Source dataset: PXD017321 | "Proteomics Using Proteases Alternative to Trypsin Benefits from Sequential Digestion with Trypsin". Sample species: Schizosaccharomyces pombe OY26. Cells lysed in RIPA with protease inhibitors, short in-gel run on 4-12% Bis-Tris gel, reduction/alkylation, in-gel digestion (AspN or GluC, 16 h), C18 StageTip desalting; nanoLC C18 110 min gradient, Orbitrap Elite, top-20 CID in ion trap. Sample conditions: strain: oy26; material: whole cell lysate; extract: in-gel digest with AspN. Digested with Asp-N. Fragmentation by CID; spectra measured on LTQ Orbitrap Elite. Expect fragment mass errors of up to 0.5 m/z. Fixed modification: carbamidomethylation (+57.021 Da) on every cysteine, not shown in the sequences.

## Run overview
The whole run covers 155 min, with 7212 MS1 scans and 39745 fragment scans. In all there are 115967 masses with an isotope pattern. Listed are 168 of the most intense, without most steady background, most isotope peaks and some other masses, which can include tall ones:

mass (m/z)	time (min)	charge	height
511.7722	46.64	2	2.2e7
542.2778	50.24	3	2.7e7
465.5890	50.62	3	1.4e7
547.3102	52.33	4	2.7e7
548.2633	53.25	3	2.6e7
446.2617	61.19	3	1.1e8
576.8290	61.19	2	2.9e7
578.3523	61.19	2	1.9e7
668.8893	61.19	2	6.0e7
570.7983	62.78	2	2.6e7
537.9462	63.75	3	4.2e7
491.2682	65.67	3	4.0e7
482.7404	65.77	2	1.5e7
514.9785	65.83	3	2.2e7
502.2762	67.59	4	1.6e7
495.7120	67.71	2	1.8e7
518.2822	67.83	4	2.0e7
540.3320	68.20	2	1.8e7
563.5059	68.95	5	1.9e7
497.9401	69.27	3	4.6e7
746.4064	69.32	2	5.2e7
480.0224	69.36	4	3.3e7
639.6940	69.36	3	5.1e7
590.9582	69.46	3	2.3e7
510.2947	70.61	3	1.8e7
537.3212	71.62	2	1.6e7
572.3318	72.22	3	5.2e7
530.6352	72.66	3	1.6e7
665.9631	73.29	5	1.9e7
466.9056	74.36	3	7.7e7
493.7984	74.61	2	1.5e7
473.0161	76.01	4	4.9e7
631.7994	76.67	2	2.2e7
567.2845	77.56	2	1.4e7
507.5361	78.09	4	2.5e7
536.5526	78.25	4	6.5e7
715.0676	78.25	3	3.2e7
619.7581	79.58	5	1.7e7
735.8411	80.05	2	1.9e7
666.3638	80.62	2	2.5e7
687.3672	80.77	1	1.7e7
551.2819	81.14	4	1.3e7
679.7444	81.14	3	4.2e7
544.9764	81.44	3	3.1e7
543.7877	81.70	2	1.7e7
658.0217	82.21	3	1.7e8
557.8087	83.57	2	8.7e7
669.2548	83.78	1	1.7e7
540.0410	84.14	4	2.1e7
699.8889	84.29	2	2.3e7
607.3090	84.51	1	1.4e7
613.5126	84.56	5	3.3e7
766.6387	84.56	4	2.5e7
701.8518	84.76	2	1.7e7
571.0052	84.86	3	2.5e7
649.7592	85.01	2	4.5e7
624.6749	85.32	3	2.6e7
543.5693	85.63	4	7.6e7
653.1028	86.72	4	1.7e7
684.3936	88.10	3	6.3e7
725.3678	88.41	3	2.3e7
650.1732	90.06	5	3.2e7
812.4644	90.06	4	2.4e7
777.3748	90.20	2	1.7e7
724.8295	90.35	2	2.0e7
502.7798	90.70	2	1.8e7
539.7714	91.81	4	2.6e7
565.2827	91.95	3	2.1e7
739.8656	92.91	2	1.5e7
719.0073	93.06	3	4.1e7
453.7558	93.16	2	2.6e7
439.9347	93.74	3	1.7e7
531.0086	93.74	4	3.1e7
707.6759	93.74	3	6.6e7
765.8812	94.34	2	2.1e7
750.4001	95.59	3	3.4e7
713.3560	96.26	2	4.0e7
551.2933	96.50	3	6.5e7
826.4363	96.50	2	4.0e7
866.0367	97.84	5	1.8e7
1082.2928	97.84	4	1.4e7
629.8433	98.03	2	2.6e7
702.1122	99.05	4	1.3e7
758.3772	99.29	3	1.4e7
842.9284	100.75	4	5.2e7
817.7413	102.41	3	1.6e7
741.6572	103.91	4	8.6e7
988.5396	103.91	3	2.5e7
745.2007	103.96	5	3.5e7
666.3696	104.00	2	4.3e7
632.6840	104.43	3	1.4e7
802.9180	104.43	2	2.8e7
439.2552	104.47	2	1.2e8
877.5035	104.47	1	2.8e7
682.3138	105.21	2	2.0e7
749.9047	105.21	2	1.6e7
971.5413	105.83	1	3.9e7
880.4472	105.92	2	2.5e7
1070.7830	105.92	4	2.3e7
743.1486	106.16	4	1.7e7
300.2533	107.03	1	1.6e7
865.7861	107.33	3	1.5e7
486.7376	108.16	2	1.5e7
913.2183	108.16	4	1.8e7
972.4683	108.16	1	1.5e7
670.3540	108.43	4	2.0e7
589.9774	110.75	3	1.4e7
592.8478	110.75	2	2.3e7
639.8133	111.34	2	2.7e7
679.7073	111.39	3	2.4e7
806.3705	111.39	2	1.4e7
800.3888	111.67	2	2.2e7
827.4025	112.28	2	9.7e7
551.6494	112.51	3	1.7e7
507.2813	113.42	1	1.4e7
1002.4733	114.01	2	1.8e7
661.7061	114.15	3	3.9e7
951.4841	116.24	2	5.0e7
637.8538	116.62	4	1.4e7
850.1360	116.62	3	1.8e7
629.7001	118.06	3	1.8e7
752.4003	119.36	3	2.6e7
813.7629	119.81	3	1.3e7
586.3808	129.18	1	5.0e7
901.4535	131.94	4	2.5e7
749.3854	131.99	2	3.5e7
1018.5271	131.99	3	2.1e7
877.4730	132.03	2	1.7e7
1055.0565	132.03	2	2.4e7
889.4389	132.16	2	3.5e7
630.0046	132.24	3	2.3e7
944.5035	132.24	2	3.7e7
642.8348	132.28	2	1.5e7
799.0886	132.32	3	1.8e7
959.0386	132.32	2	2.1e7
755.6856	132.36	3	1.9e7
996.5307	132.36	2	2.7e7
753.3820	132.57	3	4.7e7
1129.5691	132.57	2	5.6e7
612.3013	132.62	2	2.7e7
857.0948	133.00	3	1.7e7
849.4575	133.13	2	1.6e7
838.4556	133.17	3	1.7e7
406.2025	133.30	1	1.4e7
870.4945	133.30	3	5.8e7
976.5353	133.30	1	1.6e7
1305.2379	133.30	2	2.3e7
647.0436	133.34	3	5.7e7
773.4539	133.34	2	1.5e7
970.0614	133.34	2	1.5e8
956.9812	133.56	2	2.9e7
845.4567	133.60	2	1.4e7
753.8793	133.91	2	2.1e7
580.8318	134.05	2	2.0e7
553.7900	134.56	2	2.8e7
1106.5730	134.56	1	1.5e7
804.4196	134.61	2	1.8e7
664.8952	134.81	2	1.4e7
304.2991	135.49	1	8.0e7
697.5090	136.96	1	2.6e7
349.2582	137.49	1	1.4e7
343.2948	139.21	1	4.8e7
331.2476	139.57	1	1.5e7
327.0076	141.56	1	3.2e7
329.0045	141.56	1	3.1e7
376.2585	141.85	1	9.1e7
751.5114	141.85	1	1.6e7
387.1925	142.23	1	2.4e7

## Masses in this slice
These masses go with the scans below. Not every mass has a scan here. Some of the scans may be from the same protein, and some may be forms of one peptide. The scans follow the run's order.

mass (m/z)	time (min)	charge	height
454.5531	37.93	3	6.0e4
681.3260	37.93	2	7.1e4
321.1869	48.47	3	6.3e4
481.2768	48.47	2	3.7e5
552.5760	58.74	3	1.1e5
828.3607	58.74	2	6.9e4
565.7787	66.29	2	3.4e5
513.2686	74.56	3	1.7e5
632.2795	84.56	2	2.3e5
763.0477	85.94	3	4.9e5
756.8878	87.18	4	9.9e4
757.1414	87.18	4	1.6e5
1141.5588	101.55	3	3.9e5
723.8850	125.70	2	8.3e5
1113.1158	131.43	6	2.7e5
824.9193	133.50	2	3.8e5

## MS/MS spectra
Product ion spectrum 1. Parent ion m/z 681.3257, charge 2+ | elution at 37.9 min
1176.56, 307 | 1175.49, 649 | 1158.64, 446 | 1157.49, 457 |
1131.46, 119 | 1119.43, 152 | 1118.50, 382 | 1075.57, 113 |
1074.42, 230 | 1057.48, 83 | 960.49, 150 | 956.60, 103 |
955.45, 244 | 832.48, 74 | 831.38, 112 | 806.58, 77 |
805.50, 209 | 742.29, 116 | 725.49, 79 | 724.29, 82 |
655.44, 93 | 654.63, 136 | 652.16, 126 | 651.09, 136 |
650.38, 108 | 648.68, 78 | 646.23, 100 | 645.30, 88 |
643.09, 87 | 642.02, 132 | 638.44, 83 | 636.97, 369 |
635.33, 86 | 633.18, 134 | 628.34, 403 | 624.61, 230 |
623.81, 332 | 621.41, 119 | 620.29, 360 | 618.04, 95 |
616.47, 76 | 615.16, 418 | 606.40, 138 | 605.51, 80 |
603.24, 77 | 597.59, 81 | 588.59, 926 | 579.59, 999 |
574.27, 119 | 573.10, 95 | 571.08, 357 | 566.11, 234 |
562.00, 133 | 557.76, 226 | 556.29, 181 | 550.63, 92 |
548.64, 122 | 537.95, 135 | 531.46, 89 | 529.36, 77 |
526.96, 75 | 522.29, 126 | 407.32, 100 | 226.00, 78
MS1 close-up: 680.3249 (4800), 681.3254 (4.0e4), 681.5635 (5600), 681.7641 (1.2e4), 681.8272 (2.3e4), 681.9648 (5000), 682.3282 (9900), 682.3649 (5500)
Suggested sequence: DKYGRPNENTPA
Confidence in the match: very high
Not ruled out: nothing close
Peak annotations:
226.00 b2-18
603.24 b5-17
620.29 b5
621.41 b5 iso1
623.81 y11(2+)
636.97 b11(2+)
645.30 y6
724.29 y7-18
742.29 y7
831.38 b7
832.48 b7 iso1
955.45 y9
956.60 y9 iso1
960.49 b8
1057.48 b9-17
1074.42 b9
1075.57 b9 iso1
1118.50 y10
1119.43 y10 iso1
1157.49 b10-18
1175.49 b10
1176.56 b10 iso1

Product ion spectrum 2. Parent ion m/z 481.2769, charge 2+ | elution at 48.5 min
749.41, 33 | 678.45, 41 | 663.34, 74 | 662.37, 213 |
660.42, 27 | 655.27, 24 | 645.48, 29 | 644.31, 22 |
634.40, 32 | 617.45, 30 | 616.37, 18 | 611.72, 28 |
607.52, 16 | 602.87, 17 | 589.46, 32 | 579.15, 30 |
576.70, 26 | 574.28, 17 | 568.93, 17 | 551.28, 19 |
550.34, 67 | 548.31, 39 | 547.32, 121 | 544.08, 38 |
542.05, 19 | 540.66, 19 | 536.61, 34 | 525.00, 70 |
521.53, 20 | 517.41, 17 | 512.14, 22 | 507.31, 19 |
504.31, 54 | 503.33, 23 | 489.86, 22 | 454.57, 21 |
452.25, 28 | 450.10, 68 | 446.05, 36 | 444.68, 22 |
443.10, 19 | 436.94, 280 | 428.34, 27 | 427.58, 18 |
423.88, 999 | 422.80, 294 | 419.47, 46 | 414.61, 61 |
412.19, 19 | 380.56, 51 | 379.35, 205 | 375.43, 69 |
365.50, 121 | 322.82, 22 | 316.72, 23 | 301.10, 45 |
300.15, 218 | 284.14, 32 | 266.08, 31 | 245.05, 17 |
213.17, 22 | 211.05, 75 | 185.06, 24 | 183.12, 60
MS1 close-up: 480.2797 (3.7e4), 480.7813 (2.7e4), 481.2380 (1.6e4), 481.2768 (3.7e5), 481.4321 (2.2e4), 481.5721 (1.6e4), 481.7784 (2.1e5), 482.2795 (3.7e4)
Suggested sequence: DPAKLHPLA
Confidence in the match: very high
Not ruled out: nothing close
Peak annotations:
213.17 b2
266.08 b3-18
284.14 b3
300.15 y3
412.19 b4
423.88 y8(2+)
436.94 b8(2+)
550.34 y5
551.28 y5 iso1
634.40 a6
644.31 b6-18
662.37 b6
663.34 b6 iso1
678.45 y6
749.41 y7

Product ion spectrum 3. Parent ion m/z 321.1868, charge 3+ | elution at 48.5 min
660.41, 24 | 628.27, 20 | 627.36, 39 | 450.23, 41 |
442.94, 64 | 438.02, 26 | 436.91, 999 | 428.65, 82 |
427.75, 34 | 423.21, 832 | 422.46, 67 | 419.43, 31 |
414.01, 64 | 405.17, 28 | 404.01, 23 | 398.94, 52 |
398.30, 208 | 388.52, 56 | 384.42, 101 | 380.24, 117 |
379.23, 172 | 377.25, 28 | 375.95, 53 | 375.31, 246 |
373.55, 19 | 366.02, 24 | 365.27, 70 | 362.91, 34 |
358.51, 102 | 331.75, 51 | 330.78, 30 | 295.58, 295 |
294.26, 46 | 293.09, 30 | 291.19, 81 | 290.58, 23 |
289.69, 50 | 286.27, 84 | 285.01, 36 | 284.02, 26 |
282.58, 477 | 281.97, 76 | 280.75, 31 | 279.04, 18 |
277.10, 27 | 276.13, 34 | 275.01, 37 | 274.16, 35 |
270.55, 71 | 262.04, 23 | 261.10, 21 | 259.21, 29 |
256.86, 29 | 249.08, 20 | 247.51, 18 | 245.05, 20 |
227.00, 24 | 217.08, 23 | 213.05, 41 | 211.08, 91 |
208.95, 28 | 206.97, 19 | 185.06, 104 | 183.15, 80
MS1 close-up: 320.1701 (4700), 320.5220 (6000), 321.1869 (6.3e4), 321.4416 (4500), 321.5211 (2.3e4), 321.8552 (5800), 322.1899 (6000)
Suggested sequence: DPAKLHPLA
Confidence in the match: high
Not ruled out: nothing close
Peak annotations:
185.06 a2 or y2-18
213.05 b2
375.31 y7(2+)
436.91 b8(2+)

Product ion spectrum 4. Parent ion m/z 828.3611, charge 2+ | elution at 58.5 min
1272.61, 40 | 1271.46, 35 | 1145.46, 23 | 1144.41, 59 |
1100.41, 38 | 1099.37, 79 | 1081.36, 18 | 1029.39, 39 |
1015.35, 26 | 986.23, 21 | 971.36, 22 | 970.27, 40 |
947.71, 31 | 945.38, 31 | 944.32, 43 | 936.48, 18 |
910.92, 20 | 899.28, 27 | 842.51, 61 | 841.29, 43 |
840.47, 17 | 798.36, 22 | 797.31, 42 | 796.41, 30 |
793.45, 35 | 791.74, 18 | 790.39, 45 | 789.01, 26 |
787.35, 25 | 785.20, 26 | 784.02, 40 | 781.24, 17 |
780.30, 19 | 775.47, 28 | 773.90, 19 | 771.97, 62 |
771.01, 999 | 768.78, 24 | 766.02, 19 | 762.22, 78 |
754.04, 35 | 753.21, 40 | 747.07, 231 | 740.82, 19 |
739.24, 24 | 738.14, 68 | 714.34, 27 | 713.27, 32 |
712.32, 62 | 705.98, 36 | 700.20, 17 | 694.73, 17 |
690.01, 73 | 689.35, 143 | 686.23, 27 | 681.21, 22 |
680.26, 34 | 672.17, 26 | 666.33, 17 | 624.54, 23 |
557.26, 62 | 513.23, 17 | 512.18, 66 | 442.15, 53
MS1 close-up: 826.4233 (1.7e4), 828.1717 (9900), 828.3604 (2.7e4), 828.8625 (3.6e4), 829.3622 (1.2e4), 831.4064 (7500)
Suggested sequence: DLRGDEEEAESSRY
Confidence in the match: very high
Not ruled out: nothing close
Peak annotations:
442.15 b4
512.18 y4
513.23 y4 iso1
557.26 b5
686.23 b6
712.32 y6
713.27 y6 iso1
771.01 y13(2+)
797.31 b7-18
841.29 y7
944.32 b8
945.38 b8 iso1
970.27 y8
971.36 y8 iso1
1015.35 b9
1081.36 y9-18
1099.37 y9
1100.41 y9 iso1
1144.41 b10
1145.46 b10 iso1
1271.46 y11

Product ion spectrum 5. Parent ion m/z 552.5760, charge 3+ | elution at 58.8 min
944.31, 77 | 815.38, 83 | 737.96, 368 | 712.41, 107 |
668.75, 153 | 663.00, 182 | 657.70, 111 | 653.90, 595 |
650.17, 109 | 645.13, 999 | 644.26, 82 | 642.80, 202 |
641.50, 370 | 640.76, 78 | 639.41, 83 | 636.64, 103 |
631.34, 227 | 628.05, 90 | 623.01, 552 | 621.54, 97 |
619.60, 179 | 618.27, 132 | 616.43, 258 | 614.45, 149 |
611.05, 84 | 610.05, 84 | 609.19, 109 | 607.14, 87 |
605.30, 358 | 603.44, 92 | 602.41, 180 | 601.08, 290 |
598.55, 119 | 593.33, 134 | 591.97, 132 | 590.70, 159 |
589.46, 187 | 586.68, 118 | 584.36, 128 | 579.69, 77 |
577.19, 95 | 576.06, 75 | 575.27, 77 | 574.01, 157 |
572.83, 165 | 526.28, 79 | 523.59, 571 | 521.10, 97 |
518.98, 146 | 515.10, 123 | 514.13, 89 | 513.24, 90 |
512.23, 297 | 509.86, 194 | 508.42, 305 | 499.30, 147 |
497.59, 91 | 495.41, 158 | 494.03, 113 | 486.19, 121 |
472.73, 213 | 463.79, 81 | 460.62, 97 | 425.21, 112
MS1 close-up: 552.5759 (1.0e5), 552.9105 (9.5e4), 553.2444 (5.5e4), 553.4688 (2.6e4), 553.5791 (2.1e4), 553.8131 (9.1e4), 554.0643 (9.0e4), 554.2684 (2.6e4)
Same neutral mass as scan 4, in a different charge state and at about the same time. The peaks in common include that scan's b8, y4 and y6.
Suggested sequence: DLRGDEEEAESSRY
Confidence in the match: very high
Not ruled out: nothing close
Peak annotations:
425.21 y3
472.73 b8(2+)
508.42 b9(2+)
512.23 y4
513.24 y4 iso1
572.83 b10(2+)
616.43 b11(2+)
641.50 y5
712.41 y6
737.96 b13(2+)
815.38 b7
944.31 b8

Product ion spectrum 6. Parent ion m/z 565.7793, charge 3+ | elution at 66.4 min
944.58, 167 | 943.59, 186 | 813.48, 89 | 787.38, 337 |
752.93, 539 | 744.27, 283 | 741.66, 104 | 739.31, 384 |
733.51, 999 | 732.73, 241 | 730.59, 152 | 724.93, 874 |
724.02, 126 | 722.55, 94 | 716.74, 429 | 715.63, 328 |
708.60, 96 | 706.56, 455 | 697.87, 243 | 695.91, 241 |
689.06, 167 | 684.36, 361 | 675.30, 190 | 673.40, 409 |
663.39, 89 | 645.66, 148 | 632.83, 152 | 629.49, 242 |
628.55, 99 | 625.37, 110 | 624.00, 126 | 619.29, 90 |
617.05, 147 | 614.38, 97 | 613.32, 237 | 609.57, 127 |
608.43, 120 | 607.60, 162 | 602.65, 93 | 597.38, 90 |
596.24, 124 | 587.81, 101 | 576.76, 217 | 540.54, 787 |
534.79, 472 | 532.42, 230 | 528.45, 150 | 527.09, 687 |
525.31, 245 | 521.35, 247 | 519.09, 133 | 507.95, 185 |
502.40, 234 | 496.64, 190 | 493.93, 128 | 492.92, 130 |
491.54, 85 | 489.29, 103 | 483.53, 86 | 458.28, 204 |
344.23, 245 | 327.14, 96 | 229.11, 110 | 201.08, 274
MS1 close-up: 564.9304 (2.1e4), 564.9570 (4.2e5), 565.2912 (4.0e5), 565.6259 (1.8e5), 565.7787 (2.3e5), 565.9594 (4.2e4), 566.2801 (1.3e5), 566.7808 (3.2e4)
Suggested sequence: no confident match

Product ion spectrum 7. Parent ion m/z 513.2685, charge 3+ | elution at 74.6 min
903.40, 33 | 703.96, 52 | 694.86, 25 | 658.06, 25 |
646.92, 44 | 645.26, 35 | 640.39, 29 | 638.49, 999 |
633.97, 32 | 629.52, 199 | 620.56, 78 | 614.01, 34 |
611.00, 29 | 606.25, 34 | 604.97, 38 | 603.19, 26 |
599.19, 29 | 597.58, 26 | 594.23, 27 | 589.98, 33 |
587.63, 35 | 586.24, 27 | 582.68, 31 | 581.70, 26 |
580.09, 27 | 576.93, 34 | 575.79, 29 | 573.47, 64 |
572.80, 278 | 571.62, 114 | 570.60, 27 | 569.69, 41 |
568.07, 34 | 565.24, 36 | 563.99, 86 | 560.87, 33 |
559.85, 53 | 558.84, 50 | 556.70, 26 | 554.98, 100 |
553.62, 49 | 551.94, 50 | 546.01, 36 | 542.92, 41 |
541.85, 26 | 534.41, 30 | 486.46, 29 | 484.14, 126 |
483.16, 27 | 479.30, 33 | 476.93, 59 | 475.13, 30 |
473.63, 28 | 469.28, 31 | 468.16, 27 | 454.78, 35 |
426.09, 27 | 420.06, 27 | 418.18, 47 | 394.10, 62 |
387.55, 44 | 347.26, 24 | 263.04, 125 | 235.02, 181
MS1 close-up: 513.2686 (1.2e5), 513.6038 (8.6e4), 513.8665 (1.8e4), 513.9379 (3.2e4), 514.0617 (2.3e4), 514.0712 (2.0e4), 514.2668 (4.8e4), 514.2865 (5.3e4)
Suggested sequence: DFMIKPEATSASKI
Confidence in the match: very high
Not ruled out: nothing close
Peak annotations:
235.02 a2
263.04 b2
347.26 y3
394.10 b3
418.18 y4
563.99 y11-18(2+)
572.80 y11(2+)
606.25 y6
629.52 y12-18(2+)
638.49 y12(2+)
903.40 y9

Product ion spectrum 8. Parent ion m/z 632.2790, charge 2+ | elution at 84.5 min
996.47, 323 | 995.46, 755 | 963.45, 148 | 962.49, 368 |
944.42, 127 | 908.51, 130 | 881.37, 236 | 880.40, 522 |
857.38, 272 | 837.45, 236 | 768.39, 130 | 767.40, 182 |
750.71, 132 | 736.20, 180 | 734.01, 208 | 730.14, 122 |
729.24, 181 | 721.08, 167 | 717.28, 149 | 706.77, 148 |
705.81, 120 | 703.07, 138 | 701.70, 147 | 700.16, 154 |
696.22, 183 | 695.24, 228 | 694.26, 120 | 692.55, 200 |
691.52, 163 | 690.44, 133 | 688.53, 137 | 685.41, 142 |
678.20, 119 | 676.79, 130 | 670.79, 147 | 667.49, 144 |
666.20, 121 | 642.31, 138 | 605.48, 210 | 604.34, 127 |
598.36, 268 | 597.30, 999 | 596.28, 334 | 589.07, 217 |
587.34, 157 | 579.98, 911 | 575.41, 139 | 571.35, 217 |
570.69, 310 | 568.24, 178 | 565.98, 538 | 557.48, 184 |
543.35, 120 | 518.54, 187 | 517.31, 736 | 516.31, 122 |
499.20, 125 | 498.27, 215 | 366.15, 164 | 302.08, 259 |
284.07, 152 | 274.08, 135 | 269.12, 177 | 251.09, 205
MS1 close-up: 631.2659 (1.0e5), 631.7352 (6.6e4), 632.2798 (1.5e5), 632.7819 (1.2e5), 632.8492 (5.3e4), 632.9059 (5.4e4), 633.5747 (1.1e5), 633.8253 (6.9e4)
Suggested sequence: DWSKSYIDYS
Confidence in the match: very high
Not ruled out: nothing close
Peak annotations:
251.09 y2-18
269.12 y2
274.08 a2
284.07 b2-18
302.08 b2
366.15 y3-18
517.31 b4
579.98 b9(2+)
604.34 b5
642.31 y5-18
767.40 b6
857.38 y7-18
880.40 b7
881.37 b7 iso1
944.42 y8-18
962.49 y8
963.45 y8 iso1
995.46 b8
996.47 b8 iso1

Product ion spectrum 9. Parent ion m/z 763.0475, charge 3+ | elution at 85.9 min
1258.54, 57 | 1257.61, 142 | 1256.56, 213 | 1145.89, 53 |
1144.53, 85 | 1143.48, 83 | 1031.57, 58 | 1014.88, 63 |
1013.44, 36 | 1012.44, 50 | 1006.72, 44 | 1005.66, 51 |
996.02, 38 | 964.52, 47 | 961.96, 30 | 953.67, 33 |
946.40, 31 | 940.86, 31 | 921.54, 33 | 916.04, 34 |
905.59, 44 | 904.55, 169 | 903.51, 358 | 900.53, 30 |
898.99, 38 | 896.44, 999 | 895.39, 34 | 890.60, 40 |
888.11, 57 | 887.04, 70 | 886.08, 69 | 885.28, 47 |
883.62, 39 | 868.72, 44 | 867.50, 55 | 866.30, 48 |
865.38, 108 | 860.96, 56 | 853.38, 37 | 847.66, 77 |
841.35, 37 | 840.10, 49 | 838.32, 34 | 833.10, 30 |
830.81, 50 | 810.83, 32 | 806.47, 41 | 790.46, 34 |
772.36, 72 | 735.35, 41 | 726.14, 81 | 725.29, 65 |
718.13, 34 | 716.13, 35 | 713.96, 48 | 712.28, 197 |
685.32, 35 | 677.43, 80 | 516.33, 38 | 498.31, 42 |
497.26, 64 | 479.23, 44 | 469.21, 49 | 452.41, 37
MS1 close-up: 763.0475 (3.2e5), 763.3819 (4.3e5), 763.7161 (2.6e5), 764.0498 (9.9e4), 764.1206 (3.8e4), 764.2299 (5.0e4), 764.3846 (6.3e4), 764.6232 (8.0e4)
Relative to scan 7, the neutral mass is about 749.34 Da heavier. The peaks in common include that scan's y9. Moved by the same mass: that scan's b2 to 1012.44 (b9 here), b3 to 1143.48 (b10 here).
Suggested sequence: [+42.0106]-TDTHPGVDFMIKPEATSASKI
Confidence in the match: very high
Not ruled out: nothing close
Peak annotations:
479.23 b4-18
497.26 b4
516.33 y10(2+)
677.43 y7
712.28 y13(2+)
806.47 y8
865.38 b8
866.30 b8 iso1
896.44 y17(2+)
903.51 y9
904.55 y9 iso1
964.52 y18(2+)
1012.44 b9
1013.44 b9 iso1
1031.57 y10
1143.48 b10
1144.53 y11
1256.56 b11
1257.61 b11 iso1

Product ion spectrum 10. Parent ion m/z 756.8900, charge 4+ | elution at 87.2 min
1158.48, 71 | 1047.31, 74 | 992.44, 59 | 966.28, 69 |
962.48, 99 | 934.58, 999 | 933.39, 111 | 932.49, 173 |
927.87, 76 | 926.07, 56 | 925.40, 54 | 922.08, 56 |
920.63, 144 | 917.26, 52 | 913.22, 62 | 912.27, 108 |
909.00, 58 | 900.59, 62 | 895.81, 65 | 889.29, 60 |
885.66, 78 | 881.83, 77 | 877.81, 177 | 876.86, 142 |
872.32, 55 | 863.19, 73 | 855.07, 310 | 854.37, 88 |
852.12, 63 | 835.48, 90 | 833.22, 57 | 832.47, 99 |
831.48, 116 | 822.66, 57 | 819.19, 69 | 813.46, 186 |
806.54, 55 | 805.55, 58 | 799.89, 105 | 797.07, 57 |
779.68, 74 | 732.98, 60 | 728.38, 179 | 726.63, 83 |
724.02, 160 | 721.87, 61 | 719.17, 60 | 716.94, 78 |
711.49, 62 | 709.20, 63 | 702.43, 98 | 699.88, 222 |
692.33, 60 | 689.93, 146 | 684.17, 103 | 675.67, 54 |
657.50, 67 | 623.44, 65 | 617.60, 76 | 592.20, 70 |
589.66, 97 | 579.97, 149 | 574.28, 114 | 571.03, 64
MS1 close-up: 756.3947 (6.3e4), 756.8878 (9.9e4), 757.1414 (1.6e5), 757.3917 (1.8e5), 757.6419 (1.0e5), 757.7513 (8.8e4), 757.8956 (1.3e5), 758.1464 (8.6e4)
Suggested sequence: DVFIRRFVLCASCQNPETELSINKK
Confidence in the match: high
Not ruled out: nothing close
Peak annotations:
579.97 y10(2+)
702.43 y6
724.02 b12-18(2+)
732.98 b12(2+)
831.48 y7
876.86 b14(2+)
932.49 y8
933.39 y8 iso1
934.58 b7

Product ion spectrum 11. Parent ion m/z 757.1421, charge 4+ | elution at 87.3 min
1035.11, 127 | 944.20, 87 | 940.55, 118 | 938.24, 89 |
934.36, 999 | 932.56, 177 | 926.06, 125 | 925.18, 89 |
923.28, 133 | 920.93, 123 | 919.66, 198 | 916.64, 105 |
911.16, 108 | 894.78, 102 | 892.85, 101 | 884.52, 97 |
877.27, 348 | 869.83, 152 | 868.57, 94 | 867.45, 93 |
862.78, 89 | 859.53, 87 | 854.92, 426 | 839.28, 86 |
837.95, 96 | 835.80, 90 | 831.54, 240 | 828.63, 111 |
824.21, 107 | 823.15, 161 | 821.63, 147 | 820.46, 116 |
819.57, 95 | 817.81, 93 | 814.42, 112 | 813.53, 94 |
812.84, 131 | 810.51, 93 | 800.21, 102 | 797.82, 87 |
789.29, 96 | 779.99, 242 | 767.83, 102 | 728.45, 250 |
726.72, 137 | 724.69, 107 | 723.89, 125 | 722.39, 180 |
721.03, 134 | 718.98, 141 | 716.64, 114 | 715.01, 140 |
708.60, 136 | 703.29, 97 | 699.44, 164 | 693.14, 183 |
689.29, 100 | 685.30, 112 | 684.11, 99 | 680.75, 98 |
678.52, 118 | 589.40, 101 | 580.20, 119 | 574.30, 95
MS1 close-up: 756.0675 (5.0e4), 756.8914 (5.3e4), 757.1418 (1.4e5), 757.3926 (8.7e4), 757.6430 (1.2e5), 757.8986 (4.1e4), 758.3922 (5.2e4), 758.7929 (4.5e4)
Suggested sequence: DVFIRRFVLCASCQNPETELSINKK with an M+1 precursor
Confidence in the match: high
Not ruled out: nothing close
Peak annotations:
589.40 y5
831.54 y7
877.27 b14(2+)
932.56 y8
934.36 b15(2+) or b7

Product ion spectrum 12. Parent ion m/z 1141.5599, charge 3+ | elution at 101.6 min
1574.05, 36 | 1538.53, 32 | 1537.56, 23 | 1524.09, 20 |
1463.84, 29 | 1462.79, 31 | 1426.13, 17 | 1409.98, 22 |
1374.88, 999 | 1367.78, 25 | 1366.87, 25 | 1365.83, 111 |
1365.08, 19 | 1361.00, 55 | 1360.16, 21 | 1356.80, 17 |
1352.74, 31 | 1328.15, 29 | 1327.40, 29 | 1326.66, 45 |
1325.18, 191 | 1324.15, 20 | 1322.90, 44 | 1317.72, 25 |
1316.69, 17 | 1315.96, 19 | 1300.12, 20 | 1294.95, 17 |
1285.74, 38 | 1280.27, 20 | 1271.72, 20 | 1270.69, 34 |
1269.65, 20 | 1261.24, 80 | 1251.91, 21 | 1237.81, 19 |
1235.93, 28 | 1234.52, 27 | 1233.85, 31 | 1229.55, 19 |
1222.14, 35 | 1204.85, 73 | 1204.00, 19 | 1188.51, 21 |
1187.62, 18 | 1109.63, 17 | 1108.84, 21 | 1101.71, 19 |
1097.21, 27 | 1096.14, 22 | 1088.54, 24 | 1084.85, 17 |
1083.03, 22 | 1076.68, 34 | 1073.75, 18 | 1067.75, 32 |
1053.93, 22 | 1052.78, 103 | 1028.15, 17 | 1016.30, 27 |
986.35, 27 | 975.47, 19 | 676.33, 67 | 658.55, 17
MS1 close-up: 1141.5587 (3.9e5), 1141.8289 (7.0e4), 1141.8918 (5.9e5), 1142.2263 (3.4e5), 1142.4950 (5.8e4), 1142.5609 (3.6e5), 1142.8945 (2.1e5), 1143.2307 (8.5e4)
Suggested sequence: [+42.0106]-SWLFTRNKEEEPTSKIDSSELQVPTEATAS
Confidence in the match: high
Not ruled out: nothing close
Peak annotations:
676.33 y7
1052.78 b17(2+)
1096.14 b18(2+)
1462.79 b11
1463.84 b11 iso1

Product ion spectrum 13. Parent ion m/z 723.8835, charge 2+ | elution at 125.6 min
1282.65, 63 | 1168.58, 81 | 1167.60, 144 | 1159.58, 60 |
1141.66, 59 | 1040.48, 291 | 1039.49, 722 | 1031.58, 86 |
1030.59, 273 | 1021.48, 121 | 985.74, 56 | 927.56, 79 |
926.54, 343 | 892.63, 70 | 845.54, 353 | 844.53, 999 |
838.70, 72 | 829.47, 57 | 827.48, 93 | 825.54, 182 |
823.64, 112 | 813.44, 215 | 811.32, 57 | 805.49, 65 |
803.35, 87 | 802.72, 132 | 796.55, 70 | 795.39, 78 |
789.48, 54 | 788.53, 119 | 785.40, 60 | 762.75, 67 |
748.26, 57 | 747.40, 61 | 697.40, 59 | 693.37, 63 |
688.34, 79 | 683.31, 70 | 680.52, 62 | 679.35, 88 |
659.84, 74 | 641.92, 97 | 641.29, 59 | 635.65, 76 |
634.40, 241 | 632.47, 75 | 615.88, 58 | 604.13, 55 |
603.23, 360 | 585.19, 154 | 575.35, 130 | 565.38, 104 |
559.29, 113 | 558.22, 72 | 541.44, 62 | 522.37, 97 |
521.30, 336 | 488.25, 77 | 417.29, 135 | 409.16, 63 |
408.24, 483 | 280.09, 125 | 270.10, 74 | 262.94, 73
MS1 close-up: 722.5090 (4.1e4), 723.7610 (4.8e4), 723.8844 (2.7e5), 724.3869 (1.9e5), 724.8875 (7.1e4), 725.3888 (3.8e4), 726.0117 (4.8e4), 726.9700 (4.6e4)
Suggested sequence: DTAEWPLLLKNF
Confidence in the match: very high
Not ruled out: nothing close
Peak annotations:
270.10 b3-18
280.09 y2
408.24 y3
409.16 y3 iso1
417.29 b4
521.30 y4
522.37 y4 iso1
575.35 a5 or b10-18(2+)
585.19 b5-18
603.23 b5
604.13 b5 iso1
615.88 y10(2+)
634.40 y5
683.31 b6-17
747.40 y6
785.40 a7
795.39 b7-18
813.44 b7
827.48 y7-17
844.53 y7
845.54 y7 iso1
926.54 b8
927.56 b8 iso1
1021.48 b9-18
1030.59 y8
1031.58 y8 iso1
1039.49 b9
1040.48 b9 iso1
1141.66 y9-18
1159.58 y9
1167.60 b10
1168.58 b10 iso1

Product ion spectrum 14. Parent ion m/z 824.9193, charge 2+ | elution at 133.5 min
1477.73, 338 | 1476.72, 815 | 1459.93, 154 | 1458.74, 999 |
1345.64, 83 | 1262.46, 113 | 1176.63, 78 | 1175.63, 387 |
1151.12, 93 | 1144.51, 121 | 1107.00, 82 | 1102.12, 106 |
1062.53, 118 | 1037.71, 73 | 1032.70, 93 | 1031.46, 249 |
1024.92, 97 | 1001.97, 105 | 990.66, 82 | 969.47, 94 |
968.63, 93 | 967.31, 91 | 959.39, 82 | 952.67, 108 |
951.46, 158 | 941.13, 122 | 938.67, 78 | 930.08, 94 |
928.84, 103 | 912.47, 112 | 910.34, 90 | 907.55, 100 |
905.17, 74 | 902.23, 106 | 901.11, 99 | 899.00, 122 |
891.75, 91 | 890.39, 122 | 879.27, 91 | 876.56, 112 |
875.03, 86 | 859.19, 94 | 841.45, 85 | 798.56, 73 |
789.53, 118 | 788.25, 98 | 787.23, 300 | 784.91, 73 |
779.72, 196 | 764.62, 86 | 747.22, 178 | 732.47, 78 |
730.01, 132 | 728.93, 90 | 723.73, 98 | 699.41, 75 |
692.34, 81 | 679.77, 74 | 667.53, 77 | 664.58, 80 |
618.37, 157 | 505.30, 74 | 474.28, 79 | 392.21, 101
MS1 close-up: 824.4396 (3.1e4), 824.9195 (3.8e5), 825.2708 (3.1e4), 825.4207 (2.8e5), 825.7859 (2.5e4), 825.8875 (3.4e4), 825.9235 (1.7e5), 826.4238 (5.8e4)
Suggested sequence: DYLLIEEDALSTLPG
Confidence in the match: very high
Not ruled out: nothing close
Peak annotations:
392.21 b3
474.28 y5
505.30 b4
618.37 b5
747.22 b6
876.56 b7
902.23 y9
1031.46 y10
1062.53 b9
1144.51 y11
1175.63 b10
1176.63 b10 iso1
1262.46 b11
1345.64 b12-18
1458.74 b13-18
1459.93 b13-18 iso1
1476.72 b13
1477.73 b13 iso1

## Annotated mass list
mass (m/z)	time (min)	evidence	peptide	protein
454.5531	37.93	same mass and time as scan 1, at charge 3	DKYGRPNENTPA	cbf5
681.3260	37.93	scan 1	DKYGRPNENTPA	cbf5
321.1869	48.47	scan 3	DPAKLHPLA	tim23
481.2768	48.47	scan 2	DPAKLHPLA	tim23
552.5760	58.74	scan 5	DLRGDEEEAESSRY	tif5
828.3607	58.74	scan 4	DLRGDEEEAESSRY	tif5
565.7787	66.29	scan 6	unknown	-
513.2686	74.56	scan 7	DFMIKPEATSASKI	cbf5
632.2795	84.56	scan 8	DWSKSYIDYS	cbf5
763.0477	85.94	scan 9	[+42.0106]-TDTHPGVDFMIKPEATSASKI	cbf5
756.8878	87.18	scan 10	DVFIRRFVLCASCQNPETELSINKK	tif5
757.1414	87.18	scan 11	DVFIRRFVLCASCQNPETELSINKK with an M+1 precursor	tif5
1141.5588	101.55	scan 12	[+42.0106]-SWLFTRNKEEEPTSKIDSSELQVPTEATAS	tim23
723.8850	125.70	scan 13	DTAEWPLLLKNF	cbf5
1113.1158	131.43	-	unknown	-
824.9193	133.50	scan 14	DYLLIEEDALSTLPG	tim23

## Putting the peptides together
- Scans 1, 7, 8, 9 and 13: 5 peptides of H/ACA ribonucleoprotein complex subunit cbf5 (cbf5, O14007). These scans cover residues 2-34 and 374-395 of its 474 residues.
- Scans 2, 3, 12 and 14: 3 peptides of Mitochondrial import inner membrane translocase subunit tim23 (tim23, Q9USM7). These scans cover residues 2-31, 40-48 and 55-69 of its 210 residues.
- Scans 4, 5, 10 and 11: 2 peptides of Probable eukaryotic translation initiation factor 5 (tif5, Q09689). These scans cover residues 91-115 and 222-235 of its 395 residues.